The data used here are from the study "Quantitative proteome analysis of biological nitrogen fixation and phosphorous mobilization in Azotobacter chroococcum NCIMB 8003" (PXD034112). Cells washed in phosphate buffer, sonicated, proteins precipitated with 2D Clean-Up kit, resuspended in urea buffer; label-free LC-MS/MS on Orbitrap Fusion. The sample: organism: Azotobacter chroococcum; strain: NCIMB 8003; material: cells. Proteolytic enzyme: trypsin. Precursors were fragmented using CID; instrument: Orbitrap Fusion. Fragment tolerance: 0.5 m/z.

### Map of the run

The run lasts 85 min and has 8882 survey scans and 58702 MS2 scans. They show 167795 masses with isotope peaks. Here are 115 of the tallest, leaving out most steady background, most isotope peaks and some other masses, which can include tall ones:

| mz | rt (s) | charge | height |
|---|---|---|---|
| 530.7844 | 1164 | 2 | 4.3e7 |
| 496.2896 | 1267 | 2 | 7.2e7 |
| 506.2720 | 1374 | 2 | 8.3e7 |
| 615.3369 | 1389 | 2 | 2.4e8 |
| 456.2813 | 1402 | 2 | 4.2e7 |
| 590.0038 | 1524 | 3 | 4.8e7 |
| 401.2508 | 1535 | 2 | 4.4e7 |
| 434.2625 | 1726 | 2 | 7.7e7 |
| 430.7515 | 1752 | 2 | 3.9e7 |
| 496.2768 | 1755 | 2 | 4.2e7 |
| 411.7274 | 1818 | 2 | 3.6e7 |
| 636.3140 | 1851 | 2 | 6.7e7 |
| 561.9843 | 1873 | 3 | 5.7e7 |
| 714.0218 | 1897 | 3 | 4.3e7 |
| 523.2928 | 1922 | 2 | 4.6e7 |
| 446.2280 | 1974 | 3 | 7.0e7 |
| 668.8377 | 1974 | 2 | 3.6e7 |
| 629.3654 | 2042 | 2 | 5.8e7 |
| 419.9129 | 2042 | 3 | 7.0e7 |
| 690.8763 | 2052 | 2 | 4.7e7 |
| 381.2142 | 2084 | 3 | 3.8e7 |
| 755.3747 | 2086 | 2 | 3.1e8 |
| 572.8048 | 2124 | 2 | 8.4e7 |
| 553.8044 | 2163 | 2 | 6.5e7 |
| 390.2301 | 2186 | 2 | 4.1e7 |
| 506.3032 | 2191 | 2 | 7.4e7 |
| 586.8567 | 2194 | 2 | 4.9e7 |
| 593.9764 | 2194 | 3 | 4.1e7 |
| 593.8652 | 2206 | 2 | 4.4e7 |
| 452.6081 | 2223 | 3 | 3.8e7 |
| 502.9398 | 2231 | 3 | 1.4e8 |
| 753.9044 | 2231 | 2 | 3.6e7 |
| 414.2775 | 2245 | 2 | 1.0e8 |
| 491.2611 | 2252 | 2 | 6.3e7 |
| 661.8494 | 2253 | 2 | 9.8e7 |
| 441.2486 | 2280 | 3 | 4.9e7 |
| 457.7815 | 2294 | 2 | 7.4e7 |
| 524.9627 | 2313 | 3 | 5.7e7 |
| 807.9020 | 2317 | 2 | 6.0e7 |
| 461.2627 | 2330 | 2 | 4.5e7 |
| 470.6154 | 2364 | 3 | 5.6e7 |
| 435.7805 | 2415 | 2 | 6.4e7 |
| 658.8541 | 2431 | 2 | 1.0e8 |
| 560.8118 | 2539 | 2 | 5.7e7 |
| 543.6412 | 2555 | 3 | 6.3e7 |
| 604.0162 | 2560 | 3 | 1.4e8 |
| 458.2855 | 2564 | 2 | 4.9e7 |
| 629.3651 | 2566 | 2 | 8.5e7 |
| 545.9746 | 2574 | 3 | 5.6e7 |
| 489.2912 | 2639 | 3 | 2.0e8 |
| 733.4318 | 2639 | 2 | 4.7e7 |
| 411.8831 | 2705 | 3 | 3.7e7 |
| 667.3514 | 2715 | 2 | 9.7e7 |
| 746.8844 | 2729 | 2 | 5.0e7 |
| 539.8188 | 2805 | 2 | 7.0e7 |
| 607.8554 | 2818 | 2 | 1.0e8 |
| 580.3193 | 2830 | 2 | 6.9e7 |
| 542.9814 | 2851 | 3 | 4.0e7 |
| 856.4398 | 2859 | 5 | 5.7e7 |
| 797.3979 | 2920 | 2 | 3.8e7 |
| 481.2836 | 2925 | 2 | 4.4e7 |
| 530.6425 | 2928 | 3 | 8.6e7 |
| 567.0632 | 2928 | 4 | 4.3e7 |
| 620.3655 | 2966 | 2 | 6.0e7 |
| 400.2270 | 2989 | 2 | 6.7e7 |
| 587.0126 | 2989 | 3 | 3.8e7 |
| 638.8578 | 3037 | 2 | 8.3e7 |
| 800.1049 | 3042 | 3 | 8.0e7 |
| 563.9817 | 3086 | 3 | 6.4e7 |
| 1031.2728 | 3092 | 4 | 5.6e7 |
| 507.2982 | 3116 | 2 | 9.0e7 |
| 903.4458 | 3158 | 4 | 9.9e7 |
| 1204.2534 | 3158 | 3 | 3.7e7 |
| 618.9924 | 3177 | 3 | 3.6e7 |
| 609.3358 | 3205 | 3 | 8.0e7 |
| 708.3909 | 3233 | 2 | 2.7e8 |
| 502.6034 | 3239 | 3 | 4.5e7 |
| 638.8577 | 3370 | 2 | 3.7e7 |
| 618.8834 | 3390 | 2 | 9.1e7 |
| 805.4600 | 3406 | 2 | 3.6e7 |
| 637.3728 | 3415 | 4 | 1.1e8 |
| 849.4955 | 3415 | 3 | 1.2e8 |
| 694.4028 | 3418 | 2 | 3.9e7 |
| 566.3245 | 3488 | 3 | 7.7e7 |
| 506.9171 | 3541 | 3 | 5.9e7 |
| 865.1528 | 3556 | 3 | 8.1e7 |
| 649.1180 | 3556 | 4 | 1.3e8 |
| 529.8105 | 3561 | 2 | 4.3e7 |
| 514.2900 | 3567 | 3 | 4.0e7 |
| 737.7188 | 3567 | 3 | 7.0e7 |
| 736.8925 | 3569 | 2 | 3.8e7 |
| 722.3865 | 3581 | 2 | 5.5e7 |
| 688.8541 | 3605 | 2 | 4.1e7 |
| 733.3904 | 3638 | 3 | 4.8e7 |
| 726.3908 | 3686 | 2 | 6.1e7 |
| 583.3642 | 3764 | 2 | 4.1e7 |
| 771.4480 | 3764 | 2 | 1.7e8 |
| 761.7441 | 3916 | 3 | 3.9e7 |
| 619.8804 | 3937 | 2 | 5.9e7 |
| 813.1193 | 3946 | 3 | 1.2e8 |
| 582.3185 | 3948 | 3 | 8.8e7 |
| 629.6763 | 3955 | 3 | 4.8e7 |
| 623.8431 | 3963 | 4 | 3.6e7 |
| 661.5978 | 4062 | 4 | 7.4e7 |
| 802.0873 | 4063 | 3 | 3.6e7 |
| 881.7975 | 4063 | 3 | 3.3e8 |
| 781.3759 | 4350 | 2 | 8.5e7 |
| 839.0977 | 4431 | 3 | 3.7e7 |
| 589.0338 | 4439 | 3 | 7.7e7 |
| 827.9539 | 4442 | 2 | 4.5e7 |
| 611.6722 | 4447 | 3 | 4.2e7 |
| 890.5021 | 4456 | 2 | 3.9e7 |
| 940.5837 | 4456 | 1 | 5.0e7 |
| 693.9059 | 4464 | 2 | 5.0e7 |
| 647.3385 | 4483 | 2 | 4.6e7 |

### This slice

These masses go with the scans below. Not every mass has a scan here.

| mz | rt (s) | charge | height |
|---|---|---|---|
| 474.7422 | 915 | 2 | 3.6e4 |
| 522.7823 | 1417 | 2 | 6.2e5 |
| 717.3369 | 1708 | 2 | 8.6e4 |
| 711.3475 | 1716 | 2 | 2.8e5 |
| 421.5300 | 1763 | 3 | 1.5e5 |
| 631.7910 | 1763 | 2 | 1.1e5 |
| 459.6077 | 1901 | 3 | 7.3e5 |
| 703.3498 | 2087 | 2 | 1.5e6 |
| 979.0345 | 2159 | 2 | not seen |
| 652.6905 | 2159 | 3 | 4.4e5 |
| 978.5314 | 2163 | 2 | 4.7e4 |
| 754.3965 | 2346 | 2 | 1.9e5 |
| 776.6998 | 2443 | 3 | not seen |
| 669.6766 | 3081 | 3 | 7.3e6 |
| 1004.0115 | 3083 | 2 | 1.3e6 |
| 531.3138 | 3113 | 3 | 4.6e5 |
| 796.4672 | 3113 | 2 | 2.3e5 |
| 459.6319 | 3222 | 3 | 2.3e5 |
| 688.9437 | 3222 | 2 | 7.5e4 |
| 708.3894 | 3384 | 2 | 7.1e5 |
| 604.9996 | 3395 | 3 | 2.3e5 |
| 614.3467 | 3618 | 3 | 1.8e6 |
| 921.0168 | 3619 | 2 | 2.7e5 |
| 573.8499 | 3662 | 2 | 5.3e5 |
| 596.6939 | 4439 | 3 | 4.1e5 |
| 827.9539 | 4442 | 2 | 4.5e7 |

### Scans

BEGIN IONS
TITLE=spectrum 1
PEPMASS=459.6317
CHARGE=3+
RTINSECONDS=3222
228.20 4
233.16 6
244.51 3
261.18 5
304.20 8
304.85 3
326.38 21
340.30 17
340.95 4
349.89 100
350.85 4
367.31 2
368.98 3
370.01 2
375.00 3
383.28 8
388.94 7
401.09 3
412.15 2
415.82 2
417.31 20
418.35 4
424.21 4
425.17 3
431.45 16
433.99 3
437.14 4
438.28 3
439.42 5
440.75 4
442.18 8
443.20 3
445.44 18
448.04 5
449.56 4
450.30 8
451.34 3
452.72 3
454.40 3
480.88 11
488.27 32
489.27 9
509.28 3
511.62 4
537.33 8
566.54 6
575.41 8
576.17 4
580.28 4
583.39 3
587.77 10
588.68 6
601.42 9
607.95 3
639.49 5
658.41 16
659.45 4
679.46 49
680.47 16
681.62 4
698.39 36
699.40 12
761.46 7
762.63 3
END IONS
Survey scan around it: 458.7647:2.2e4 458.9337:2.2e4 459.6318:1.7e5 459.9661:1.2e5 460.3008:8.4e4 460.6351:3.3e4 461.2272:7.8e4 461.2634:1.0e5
Peak labels: y2 at 304.20 | y3 at 417.31 | y4 at 488.27 | y5 at 601.42 | y6 at 698.39 | y6²⁺ at 349.89 | y11²⁺ at 575.41 | b2 at 228.20 | b4 at 454.40 | b7 at 679.46 | b7²⁺ at 340.30 | b9²⁺ at 445.44 | b10²⁺ at 480.88 | y5-H2O at 583.39 | y3+i at 418.35 | y4+i at 489.27 | b7+i at 680.47 | y6+i at 699.40
First choice: VKLLGPAPLALER (almost certain)

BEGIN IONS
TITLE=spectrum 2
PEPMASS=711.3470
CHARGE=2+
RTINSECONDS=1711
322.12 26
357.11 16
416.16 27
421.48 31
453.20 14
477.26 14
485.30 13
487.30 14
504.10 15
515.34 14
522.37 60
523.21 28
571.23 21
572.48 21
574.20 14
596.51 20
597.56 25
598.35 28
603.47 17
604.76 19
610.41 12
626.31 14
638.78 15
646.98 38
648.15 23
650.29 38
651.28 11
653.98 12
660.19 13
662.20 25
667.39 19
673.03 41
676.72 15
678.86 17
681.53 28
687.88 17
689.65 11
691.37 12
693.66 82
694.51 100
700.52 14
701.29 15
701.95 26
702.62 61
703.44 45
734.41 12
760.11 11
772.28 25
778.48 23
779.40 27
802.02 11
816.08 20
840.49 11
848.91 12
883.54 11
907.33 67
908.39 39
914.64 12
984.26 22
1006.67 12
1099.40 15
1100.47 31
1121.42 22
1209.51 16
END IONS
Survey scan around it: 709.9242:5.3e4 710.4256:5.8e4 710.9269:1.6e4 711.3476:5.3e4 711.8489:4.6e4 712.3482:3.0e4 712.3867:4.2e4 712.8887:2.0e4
Peak labels: y2 at 322.12 | y4 at 522.37 | y5 at 650.29 | y6 at 778.48 | y7 at 907.33 | y9 at 1121.42 | y10²⁺ at 604.76 | b4 at 416.16 | b5 at 515.34 | b7 at 772.28 | b10 at 1100.47 | b6-H2O at 626.31 | a5 at 487.30 | parent-H2O²⁺ at 702.62 | y4+i at 523.21 | y5+i at 651.28 | y7+i at 908.39
First choice: VNSDVEQQTVM[+15.9949]R (almost certain)

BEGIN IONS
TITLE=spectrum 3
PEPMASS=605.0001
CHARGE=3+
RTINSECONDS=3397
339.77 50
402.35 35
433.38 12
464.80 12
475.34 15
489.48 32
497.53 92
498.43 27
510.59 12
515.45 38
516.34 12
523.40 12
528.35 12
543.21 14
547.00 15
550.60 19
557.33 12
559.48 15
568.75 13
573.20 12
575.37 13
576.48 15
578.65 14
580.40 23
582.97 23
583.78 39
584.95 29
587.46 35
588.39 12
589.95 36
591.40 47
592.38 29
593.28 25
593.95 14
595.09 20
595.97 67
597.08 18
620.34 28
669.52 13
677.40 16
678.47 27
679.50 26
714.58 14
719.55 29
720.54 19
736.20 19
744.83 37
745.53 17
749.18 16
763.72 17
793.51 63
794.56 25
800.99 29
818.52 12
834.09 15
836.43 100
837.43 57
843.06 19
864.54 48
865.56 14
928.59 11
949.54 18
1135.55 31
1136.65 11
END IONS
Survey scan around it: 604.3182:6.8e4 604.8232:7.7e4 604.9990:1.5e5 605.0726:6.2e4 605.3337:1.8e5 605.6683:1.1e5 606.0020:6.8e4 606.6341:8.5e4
Peak labels: y3 at 402.35 | y4 at 515.45 | y5 at 678.47 | y5²⁺ at 339.77 | y6 at 793.51 | y7 at 864.54 | y8²⁺ at 489.48 | y9²⁺ at 547.00 | b6 at 620.34 | b8 at 836.43 | b9 at 949.54 | b9²⁺ at 475.34 | b11 at 1135.55 | b15²⁺ at 834.09 | b11-H2O²⁺ at 559.48 | y4+i at 516.34 | y6+i at 794.56 | b8+i at 837.43 | y7+i at 865.56 | b11+i at 1136.65
First choice: RGFSTATDLADYLVRK (almost certain)

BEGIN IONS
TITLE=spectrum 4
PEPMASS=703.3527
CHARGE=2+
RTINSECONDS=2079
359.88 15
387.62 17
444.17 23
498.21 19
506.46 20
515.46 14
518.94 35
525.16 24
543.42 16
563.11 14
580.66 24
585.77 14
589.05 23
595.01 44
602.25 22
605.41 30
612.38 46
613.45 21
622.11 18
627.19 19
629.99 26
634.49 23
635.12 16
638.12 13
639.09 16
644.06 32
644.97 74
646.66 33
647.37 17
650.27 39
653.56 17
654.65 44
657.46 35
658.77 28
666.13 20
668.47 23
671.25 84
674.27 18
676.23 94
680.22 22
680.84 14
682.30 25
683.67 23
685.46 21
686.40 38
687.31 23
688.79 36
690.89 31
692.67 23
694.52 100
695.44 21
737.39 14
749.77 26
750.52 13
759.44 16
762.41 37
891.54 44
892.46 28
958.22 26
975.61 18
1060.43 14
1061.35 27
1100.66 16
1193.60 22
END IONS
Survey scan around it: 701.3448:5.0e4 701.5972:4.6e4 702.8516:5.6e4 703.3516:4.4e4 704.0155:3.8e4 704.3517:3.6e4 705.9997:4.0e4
Relative to scan 2, the neutral mass is about 15.99 Da lighter. The peaks in common include that scan's b5 and b10. Moved by the same mass: that scan's y4 to 506.46, y5 to 634.49, y6 to 762.41, y7 to 891.54.
Peak labels: y4 at 506.46 | y5 at 634.49 | y6 at 762.41 | y7 at 891.54 | b5 at 515.46 | b10 at 1100.66 | b5-NH3 at 498.21 | b6-NH3 at 627.19 | parent-H2O²⁺ at 694.52 | y7+i at 892.46
First choice: VNSDVEQQTVMR (highly likely)

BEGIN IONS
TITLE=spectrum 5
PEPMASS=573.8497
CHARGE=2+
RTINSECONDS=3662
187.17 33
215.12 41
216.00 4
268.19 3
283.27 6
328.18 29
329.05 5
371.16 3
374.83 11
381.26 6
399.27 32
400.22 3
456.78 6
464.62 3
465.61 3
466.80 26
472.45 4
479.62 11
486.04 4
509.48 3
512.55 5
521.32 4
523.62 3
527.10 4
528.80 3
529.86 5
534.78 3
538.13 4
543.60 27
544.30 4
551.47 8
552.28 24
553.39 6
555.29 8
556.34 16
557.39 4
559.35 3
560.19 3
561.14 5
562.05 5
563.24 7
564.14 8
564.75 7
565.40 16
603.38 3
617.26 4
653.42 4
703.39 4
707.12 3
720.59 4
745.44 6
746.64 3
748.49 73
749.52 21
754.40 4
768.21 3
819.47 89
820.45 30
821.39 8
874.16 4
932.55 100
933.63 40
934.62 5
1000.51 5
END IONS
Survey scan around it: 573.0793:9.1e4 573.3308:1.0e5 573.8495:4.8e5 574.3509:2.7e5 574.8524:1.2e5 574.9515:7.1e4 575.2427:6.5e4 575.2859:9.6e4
Peak labels: y6 at 748.49 | y6²⁺ at 374.83 | y7 at 819.47 | y8 at 932.55 | y8²⁺ at 466.80 | b2 at 215.12 | b3 at 328.18 | b4 at 399.27 | b9 at 1000.51 | b4-H2O at 381.26 | a2 at 187.17 | b4+i at 400.22 | y6+i at 749.52 | y7+i at 820.45 | y8+i at 933.63
First choice: TLIAPYELVK (more likely than not)

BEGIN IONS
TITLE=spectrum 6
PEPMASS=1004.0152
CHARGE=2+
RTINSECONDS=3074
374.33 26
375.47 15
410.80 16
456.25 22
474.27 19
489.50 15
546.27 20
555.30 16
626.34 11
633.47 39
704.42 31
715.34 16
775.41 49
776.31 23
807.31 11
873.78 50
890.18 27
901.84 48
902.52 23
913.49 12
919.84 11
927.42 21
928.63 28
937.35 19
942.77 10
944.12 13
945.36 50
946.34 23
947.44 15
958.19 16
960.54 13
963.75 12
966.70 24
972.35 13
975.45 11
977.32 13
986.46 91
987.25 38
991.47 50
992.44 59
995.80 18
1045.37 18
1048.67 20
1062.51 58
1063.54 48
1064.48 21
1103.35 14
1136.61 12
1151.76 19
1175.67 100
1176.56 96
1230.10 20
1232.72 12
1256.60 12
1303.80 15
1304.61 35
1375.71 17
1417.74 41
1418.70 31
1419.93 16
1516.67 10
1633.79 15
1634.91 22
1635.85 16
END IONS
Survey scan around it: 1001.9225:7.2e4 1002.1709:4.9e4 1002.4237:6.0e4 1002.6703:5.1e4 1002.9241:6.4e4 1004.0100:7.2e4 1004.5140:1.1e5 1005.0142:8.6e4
Peak labels: y3 at 374.33 | y5 at 546.27 | y6 at 633.47 | y8 at 775.41 | y10 at 991.47 | y11 at 1062.51 | y12 at 1175.67 | y14 at 1417.74 | y18²⁺ at 873.78 | b12 at 1232.72 | b17 at 1633.79 | b5-NH3 at 474.27 | b9-NH3 at 928.63 | y7 or b7 at 704.42 | y13 or b13 at 1303.80 | y8+i at 776.31 | y11+i at 1063.54 | y14+i at 1418.70
First choice: NFTGAVNKLASEAASGDQAR (almost certain)

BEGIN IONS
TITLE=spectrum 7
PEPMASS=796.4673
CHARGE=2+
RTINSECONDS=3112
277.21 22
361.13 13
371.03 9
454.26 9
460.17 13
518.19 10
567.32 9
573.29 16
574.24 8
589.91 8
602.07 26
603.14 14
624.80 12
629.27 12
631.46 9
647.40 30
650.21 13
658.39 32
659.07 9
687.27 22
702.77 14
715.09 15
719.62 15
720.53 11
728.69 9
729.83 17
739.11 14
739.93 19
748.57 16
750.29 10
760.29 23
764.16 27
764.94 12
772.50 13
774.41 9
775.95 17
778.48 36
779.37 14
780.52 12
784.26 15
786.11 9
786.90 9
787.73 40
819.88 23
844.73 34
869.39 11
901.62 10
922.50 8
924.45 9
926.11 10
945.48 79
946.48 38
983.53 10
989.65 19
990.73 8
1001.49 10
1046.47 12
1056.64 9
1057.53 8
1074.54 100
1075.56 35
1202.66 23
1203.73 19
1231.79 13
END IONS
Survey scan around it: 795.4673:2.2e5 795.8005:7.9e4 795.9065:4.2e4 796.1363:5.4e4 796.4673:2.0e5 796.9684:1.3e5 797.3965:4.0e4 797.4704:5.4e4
Peak labels: y3 at 361.13 | y4 at 460.17 | y5 at 573.29 | y8 at 844.73 | y9 at 945.48 | y10 at 1074.54 | y11 at 1202.66 | y11²⁺ at 602.07 | y12²⁺ at 658.39 | y13²⁺ at 715.09 | b2 at 277.21 | b4 at 518.19 | b5 at 647.40 | b6 at 748.57 | b11 at 1231.79 | b5-H2O at 629.27 | parent-H2O²⁺ at 787.73 | y9+i at 946.48 | y10+i at 1075.56 | y11+i at 1203.73
First choice: YLLKETGTILVEGR (almost certain)

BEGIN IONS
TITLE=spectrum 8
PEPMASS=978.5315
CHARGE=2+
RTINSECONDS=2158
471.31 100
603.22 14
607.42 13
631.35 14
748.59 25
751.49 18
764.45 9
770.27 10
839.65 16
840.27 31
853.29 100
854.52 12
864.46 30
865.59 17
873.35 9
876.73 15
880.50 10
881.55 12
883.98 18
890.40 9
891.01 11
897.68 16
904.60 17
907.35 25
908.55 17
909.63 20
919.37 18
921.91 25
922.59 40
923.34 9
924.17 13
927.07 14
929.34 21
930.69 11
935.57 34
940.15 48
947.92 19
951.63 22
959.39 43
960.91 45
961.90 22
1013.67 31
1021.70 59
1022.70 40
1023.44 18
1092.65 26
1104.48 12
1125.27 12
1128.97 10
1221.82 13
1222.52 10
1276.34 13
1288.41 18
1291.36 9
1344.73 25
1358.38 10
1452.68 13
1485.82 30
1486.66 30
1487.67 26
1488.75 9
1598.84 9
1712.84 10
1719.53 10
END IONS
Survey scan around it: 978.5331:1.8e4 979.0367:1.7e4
Peak labels: y4 at 471.31 | y10 at 1021.70 | y11 at 1092.65 | b7 at 864.46 | b8 at 935.57 | b14 at 1485.82 | b7+i at 865.59 | y10+i at 1022.70 | b14+i at 1486.66
First choice: HQKVLEEAPAPGIDPQAR (highly likely)

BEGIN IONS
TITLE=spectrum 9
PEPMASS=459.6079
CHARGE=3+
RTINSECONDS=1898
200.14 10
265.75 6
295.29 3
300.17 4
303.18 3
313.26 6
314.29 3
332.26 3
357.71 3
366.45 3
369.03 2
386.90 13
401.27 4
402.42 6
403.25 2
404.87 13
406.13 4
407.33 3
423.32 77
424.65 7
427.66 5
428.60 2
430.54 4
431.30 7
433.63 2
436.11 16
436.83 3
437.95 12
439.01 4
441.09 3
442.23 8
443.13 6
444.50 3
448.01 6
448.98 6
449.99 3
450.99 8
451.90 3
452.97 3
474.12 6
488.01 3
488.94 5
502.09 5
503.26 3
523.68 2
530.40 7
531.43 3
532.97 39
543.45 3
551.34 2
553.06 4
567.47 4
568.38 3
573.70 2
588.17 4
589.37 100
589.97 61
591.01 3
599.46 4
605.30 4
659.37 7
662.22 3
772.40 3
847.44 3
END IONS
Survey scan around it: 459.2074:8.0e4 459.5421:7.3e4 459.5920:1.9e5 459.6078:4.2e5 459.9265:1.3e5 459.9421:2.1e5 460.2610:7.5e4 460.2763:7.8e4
Peak labels: y3 at 431.30 | y4 at 530.40 | y5 at 659.37 | y6 at 772.40 | y6²⁺ at 386.90 | y7²⁺ at 450.99 | y8²⁺ at 532.97 | y9²⁺ at 589.37 | y10³⁺ at 436.11 | b2 at 200.14 | b3 at 313.26 | b5 at 605.30 | b7 at 847.44 | y7-H2O²⁺ at 442.23 | y4+i at 531.43
First choice: AKLYELEVQKR (almost certain)

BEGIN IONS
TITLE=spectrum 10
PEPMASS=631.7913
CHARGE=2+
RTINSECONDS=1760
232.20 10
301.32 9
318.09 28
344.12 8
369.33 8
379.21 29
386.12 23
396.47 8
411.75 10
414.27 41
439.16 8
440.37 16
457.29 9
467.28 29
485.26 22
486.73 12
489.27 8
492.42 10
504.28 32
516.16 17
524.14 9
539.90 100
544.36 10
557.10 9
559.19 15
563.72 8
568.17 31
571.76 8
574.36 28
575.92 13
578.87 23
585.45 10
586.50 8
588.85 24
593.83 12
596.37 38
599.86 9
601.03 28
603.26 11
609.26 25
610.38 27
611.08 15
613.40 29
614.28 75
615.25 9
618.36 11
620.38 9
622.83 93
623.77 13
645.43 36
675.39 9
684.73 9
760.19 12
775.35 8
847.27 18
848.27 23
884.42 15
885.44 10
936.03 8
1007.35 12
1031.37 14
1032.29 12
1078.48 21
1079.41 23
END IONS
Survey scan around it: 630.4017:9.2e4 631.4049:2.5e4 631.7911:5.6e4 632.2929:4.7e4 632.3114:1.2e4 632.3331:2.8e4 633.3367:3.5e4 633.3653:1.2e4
Peak labels: y2 at 232.20 | y3 at 379.21 | y4 at 516.16 | y5 at 645.43 | y6 at 760.19 | y7 at 847.27 | y8 at 1007.35 | y8²⁺ at 504.28 | y9 at 1078.48 | y9²⁺ at 539.90 | y10²⁺ at 596.37 | b6 at 618.36 | b8 at 884.42 | b9 at 1031.37 | b5-H2O at 485.26 | parent-H2O²⁺ at 622.83 | b8+i at 885.44 | b9+i at 1032.29
First choice: ALAC[+57.0215]SDEHFGR (almost certain)

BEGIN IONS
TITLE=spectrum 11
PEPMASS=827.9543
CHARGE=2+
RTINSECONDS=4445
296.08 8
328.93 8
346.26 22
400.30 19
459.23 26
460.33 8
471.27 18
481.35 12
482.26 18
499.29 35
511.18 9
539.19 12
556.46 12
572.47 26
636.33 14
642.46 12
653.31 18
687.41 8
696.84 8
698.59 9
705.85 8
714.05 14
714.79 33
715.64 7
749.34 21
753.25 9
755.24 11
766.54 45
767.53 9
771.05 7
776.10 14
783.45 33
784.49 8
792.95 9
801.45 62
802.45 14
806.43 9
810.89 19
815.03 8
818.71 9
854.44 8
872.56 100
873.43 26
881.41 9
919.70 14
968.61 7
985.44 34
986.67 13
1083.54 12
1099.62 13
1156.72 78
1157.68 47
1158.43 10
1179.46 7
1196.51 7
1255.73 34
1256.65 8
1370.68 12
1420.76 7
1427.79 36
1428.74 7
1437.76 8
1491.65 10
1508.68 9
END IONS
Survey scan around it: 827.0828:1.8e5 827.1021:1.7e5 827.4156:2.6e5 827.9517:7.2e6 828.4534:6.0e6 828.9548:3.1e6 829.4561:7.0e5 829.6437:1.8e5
Peak labels: y3 at 346.26 | y4 at 459.23 | y5 at 572.47 | y6 at 687.41 | y7 at 801.45 | y8 at 872.56 | y9 at 985.44 | y10 at 1099.62 | y11 at 1156.72 | y12 at 1255.73 | y13 at 1370.68 | y14 at 1427.79 | y14²⁺ at 714.79 | y15²⁺ at 771.05 | b4 at 400.30 | b5 at 499.29 | b6 at 556.46 | b8 at 783.45 | b9 at 854.44 | b11 at 1083.54 | b12 at 1196.51 | b14 at 1437.76 | b15 at 1508.68 | b5-H2O at 481.35 | b5-NH3 at 482.26 | b7-NH3 at 653.31 | b14-NH3 at 1420.76 | a5 at 471.27 | a7 at 642.46 | y4+i at 460.33 | y7+i at 802.45 | y8+i at 873.43 | y11+i at 1157.68 | y12+i at 1256.65 | y14+i at 1428.74
First choice: NIGDVGNLANDLLQAK (almost certain)

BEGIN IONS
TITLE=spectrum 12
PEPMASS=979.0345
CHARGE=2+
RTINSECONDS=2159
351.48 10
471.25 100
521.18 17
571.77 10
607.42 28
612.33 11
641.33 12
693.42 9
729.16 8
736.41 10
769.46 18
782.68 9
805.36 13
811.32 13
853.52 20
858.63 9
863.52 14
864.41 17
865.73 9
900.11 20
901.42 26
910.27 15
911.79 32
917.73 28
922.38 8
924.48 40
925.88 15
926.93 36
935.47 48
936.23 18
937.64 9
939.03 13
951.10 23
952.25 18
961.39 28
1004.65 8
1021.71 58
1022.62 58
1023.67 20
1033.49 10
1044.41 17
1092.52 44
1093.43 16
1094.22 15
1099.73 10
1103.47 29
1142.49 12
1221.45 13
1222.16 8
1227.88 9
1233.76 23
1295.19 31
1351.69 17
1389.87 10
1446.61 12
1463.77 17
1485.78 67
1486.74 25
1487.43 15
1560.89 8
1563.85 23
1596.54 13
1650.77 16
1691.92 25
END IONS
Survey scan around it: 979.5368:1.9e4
Peak labels: y4 at 471.25 | y8 at 853.52 | y9 at 924.48 | y10 at 1021.71 | y11 at 1092.52 | y14 at 1463.77 | y17²⁺ at 910.27 | b7 at 864.41 | b8 at 935.47 | b10 at 1103.47 | b14 at 1485.78 | y11+i at 1093.43 | b14+i at 1486.74
First choice: HQKVLEEAPAPGIDPQAR at M+1 (highly likely)

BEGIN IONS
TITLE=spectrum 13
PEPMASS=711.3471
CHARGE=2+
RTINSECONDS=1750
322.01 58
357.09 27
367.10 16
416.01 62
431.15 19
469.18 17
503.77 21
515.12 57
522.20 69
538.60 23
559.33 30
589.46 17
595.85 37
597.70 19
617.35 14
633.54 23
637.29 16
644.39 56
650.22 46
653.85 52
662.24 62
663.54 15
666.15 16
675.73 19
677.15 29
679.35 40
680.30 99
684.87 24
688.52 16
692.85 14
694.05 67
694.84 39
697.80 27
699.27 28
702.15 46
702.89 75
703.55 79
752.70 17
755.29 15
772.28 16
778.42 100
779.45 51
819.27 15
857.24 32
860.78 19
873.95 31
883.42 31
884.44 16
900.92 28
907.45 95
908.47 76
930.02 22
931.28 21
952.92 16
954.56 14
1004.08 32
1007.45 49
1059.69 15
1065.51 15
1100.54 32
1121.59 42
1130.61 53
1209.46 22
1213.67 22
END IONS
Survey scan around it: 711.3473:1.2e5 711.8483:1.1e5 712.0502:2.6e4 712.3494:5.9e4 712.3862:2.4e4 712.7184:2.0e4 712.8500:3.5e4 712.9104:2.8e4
The same precursor as scan 2. The peaks in common include scan 2's b7, b10, y2, y4, y5, y6, y7 and y9.
Peak labels: y2 at 322.01 | y4 at 522.20 | y5 at 650.22 | y6 at 778.42 | y7 at 907.45 | y8²⁺ at 503.77 | y9 at 1121.59 | b4 at 416.01 | b5 at 515.12 | b6 at 644.39 | b7 at 772.28 | b10 at 1100.54 | b7-NH3 at 755.29 | parent-H2O²⁺ at 702.15 | y6+i at 779.45
First choice: VNSDVEQQTVM[+15.9949]R (almost certain)

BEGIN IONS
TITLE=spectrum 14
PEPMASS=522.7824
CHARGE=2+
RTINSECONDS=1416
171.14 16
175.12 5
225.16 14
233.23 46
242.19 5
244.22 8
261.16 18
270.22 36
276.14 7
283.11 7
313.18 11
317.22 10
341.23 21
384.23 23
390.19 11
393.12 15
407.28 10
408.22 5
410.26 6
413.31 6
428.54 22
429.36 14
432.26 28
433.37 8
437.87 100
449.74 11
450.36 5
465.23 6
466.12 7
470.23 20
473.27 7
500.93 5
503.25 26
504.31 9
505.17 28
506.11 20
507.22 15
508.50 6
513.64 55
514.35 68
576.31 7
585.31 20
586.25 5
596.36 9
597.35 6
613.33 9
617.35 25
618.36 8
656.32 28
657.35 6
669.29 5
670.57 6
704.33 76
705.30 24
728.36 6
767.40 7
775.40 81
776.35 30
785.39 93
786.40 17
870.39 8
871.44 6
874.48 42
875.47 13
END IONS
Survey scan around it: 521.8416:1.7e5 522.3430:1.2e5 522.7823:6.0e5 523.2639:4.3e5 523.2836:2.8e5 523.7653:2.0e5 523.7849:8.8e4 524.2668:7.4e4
Peak labels: y1 at 175.12 | y3 at 317.22 | y4 at 432.26 | y5 at 503.25 | y6 at 617.35 | y7 at 704.33 | y8 at 775.40 | y9 at 874.48 | y9²⁺ at 437.87 | y10²⁺ at 473.27 | b2 at 171.14 | b3 at 270.22 | b4 at 341.23 | b7 at 613.33 | b8 at 728.36 | b10 at 870.39 | b5-H2O at 410.26 | b7-NH3 at 596.36 | a3 at 242.19 | a4 at 313.18 | parent-H2O²⁺ at 513.64 | y4+i at 433.37 | y5+i at 504.31 | y6+i at 618.36 | y7+i at 705.30 | y8+i at 776.35 | b10+i at 871.44 | y9+i at 875.47
First choice: VAVASNADAAR (almost certain)

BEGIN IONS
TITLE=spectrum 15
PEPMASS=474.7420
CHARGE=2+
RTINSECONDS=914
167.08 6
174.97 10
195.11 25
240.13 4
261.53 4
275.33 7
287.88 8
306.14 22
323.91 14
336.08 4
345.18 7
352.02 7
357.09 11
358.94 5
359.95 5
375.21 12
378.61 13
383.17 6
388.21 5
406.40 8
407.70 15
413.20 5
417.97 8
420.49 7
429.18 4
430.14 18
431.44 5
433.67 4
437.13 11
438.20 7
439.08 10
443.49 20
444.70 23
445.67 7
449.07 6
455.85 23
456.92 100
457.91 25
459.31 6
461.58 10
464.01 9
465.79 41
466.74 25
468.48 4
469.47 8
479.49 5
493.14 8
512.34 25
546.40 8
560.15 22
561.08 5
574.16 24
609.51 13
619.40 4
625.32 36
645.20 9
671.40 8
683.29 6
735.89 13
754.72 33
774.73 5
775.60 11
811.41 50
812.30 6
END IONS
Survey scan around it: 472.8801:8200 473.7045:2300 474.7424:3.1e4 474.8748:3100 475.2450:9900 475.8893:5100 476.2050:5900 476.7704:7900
Peak labels: y1 at 174.97 | y3 at 375.21 | y4 at 512.34 | y5 at 625.32 | y6 at 754.72 | y7 at 811.41 | y7²⁺ at 406.40 | b2 at 195.11 | b4 at 437.13 | b5 at 574.16 | b6 at 645.20 | y3-H2O at 357.09 | b3-H2O at 306.14 | a2 at 167.08 | parent-H2O²⁺ at 465.79 | y7+i at 812.30
First choice: HGELHAER (almost certain)

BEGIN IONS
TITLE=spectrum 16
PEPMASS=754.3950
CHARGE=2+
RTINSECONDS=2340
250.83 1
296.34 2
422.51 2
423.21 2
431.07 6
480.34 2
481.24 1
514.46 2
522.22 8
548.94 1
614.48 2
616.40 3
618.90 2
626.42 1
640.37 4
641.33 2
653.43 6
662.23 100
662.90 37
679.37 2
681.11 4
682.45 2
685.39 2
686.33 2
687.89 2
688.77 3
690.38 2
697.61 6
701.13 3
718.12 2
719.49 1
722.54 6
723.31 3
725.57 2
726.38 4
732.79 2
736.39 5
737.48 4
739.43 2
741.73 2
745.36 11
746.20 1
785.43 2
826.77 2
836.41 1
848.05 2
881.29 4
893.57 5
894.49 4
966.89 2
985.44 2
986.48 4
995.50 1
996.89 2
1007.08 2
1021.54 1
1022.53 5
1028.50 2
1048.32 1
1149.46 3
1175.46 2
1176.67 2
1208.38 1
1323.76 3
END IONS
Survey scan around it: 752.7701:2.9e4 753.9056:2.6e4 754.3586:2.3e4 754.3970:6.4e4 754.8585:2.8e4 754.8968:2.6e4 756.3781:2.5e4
Peak labels: no assignments
First choice: not identified

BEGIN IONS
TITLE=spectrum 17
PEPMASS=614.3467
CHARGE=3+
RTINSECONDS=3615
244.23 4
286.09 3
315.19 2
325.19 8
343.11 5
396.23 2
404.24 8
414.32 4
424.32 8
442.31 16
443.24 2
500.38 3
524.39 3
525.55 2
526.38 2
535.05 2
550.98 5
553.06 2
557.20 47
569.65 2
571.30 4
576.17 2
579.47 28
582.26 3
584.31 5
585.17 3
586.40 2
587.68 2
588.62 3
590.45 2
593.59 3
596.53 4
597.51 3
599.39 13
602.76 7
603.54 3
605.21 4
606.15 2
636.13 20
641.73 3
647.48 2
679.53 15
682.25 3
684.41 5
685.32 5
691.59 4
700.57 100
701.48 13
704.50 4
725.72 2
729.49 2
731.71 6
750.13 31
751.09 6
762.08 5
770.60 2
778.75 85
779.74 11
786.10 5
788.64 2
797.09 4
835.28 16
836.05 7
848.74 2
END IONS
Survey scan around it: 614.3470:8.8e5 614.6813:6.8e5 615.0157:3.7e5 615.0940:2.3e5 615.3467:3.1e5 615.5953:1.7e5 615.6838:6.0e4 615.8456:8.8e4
Peak labels: y11²⁺ at 579.47 | y12²⁺ at 636.13 | y13²⁺ at 700.57 | y14²⁺ at 750.13 | y15²⁺ at 778.75 | y16²⁺ at 835.28 | y16³⁺ at 557.20 | b3 at 286.09 | b4 at 343.11 | b5 at 442.31 | b6 at 571.30 | b7 at 684.41 | b5+i at 443.24
First choice: GDLGVEIGDAELVGIQKK (highly likely)

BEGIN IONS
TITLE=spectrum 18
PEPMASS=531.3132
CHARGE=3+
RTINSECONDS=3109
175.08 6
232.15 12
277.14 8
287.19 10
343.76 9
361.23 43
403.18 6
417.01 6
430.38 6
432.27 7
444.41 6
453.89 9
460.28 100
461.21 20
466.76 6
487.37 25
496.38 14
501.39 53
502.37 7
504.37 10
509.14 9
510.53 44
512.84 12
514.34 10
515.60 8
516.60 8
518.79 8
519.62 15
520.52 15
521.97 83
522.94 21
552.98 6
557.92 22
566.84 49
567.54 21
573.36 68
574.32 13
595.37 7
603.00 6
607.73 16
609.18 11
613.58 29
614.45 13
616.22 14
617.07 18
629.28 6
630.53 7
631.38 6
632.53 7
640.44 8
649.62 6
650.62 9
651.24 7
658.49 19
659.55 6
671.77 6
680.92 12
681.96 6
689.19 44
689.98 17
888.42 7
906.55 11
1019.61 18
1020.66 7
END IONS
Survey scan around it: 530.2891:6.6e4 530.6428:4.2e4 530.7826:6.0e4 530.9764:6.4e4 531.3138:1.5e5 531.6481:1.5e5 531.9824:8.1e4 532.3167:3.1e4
Same neutral mass as scan 7, in a different charge state and at about the same time. Recurring here: scan 7's b2, y3, y4, y5 and y12²⁺.
Peak labels: y1 at 175.08 | y2 at 232.15 | y3 at 361.23 | y4 at 460.28 | y5 at 573.36 | y5²⁺ at 287.19 | y6²⁺ at 343.76 | y12²⁺ at 658.49 | b2 at 277.14 | b7²⁺ at 403.18 | b8 at 906.55 | b8²⁺ at 453.89 | b9 at 1019.61 | b9²⁺ at 510.53 | b10²⁺ at 566.84 | b11²⁺ at 616.22 | b12²⁺ at 680.92 | b8-H2O at 888.42 | b10-H2O²⁺ at 557.92 | b9-H2O²⁺ or b4-NH3 at 501.39 | y4+i at 461.21 | y5+i at 574.32 | b9+i at 1020.66
First choice: YLLKETGTILVEGR (almost certain)

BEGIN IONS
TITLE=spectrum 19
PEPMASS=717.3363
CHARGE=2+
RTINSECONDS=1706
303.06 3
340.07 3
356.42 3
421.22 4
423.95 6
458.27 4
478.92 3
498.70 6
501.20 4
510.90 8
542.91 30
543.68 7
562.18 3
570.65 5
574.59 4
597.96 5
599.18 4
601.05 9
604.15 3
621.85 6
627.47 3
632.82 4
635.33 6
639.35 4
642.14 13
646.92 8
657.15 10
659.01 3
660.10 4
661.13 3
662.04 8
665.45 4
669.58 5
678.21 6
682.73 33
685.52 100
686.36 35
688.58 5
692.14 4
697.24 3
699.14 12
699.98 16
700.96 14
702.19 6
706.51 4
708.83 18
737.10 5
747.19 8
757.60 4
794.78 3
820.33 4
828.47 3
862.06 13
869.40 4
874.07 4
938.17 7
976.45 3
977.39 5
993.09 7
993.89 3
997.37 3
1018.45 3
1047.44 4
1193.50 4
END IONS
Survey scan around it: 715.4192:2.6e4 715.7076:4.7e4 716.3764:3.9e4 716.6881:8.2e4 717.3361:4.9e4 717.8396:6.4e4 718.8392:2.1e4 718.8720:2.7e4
Peak labels: no assignments
First choice: no reliable match

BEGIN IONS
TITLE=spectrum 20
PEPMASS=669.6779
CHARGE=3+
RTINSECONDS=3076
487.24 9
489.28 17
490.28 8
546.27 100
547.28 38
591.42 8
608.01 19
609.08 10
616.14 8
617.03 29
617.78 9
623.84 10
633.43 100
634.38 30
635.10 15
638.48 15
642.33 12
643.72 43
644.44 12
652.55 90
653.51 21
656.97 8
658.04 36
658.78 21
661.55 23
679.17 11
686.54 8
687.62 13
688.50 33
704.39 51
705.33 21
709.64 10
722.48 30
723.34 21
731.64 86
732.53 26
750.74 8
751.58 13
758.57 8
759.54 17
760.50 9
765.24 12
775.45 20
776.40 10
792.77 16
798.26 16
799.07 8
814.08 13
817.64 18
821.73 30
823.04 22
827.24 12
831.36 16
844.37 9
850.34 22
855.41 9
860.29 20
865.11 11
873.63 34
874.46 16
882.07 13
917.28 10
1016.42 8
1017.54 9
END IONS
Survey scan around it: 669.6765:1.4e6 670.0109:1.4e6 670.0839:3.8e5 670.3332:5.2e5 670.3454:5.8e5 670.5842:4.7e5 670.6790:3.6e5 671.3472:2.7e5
Same neutral mass as scan 6, at another charge and at about the same time. Recurring here: that scan's y5, y6, y8 and y18²⁺.
Peak labels: y4 at 489.28 | y5 at 546.27 | y6 at 633.43 | y8 at 775.45 | y14²⁺ at 709.64 | y17²⁺ at 823.04 | y18²⁺ at 873.63 | b12²⁺ at 617.03 | b15²⁺ at 731.64 | b17²⁺ at 817.64 | b19²⁺ at 917.28 | b15-H2O²⁺ at 722.48 | y13²⁺ or b13²⁺ at 652.55 | y7 or b7 at 704.39 | y5+i at 547.28 | y6+i at 634.38 | y8+i at 776.40
First choice: NFTGAVNKLASEAASGDQAR (almost certain)

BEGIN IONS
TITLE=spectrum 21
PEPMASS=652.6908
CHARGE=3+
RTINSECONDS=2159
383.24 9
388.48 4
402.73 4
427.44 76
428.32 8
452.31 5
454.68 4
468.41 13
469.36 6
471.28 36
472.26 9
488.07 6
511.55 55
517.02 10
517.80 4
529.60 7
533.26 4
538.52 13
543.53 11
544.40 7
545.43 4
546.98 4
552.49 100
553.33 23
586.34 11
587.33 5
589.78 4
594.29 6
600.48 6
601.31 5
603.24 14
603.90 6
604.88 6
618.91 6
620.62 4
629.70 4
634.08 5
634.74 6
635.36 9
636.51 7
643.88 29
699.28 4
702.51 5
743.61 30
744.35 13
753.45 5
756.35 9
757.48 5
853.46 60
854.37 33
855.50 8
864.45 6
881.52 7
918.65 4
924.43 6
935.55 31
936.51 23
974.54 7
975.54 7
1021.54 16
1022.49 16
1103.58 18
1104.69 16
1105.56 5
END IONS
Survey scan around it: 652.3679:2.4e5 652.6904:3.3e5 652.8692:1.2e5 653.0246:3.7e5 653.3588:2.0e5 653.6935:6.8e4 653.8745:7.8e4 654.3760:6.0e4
Same neutral mass as scan 8, at another charge and at about the same time. Recurring here: scan 8's b7, b8, y4 and y10.
Peak labels: y4 at 471.28 | y5 at 586.34 | y7 at 756.35 | y8 at 853.46 | y8²⁺ at 427.44 | y9 at 924.43 | y10 at 1021.54 | y10²⁺ at 511.55 | y11²⁺ at 546.98 | b7 at 864.45 | b8 at 935.55 | b8²⁺ at 468.41 | b9²⁺ at 517.02 | b10 at 1103.58 | b10²⁺ at 552.49 | b14²⁺ at 743.61 | b10-H2O²⁺ at 543.53 | y4+i at 472.26 | y5+i at 587.33 | y7+i at 757.48 | y8+i at 854.37 | b8+i at 936.51 | b10+i at 1104.69
First choice: HQKVLEEAPAPGIDPQAR (almost certain)

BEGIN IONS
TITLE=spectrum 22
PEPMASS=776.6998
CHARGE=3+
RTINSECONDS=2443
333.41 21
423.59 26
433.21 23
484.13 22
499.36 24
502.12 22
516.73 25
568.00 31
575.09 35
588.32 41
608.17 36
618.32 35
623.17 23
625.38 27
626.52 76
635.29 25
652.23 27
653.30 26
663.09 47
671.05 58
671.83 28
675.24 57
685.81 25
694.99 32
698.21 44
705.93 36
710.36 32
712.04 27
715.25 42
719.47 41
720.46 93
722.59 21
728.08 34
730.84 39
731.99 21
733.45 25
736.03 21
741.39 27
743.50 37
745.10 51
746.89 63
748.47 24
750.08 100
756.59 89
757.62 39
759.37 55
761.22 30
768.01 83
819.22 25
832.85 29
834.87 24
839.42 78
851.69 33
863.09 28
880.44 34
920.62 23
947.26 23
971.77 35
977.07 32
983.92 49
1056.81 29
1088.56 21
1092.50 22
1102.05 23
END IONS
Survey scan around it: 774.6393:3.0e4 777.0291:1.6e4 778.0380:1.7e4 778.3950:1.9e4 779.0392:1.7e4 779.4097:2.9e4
Peak labels: no assignments
First choice: none found

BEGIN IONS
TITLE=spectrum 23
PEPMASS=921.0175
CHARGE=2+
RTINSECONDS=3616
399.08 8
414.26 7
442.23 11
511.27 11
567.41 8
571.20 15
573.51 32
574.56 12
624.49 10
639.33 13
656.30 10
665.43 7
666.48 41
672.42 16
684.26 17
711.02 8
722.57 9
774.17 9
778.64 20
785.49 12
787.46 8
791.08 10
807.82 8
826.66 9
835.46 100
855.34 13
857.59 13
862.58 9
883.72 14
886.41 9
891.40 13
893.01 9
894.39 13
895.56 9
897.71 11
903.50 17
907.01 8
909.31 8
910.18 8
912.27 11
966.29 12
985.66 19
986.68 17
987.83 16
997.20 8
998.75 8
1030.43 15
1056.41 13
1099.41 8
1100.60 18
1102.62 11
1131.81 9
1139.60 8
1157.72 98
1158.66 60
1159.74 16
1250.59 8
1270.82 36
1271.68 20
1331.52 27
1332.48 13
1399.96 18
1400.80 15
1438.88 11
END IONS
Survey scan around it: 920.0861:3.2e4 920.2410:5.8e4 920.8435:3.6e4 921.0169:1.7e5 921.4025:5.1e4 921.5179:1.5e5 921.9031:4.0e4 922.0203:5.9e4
The same neutral mass as scan 17, at another charge and at about the same time. Recurring here: scan 17's b5, b6, b7, y15²⁺ and y16²⁺.
Peak labels: y5 at 573.51 | y6 at 672.42 | y7 at 785.49 | y9 at 985.66 | y10 at 1100.60 | y11 at 1157.72 | y12 at 1270.82 | y13 at 1399.96 | y15²⁺ at 778.64 | y16²⁺ at 835.46 | b5 at 442.23 | b6 at 571.20 | b7 at 684.26 | b11 at 1056.41 | b15 at 1438.88 | y11-H2O at 1139.60 | b7-H2O at 666.48 | b10-H2O at 909.31 | b13-H2O at 1250.59 | a5 at 414.26 | a7 at 656.30 | parent-H2O²⁺ at 912.27 | y5+i at 574.56 | y11+i at 1158.66 | y12+i at 1271.68 | y13+i at 1400.80
First choice: GDLGVEIGDAELVGIQKK (almost certain)

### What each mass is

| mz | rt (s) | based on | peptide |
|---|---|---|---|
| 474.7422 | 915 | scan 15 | HGELHAER |
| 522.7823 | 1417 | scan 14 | VAVASNADAAR |
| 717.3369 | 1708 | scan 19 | unlabelled |
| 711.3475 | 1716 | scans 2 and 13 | VNSDVEQQTVM[+15.9949]R |
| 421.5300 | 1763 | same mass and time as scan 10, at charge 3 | ALAC[+57.0215]SDEHFGR |
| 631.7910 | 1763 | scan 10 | ALAC[+57.0215]SDEHFGR |
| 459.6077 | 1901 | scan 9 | AKLYELEVQKR |
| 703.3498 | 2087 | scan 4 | VNSDVEQQTVMR |
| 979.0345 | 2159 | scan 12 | HQKVLEEAPAPGIDPQAR at M+1 |
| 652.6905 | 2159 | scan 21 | HQKVLEEAPAPGIDPQAR |
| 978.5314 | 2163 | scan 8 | HQKVLEEAPAPGIDPQAR |
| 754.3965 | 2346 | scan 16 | unlabelled |
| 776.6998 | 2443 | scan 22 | unlabelled |
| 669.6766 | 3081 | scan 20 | NFTGAVNKLASEAASGDQAR |
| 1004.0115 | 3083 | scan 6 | NFTGAVNKLASEAASGDQAR |
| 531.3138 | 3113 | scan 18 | YLLKETGTILVEGR |
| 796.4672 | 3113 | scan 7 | YLLKETGTILVEGR |
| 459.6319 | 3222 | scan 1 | VKLLGPAPLALER |
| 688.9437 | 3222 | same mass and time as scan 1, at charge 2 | VKLLGPAPLALER |
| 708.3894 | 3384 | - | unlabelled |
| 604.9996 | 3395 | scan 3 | RGFSTATDLADYLVRK |
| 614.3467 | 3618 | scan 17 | GDLGVEIGDAELVGIQKK |
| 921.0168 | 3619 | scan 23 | GDLGVEIGDAELVGIQKK |
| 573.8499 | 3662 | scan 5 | TLIAPYELVK (uncertain) |
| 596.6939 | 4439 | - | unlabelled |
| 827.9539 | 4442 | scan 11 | NIGDVGNLANDLLQAK |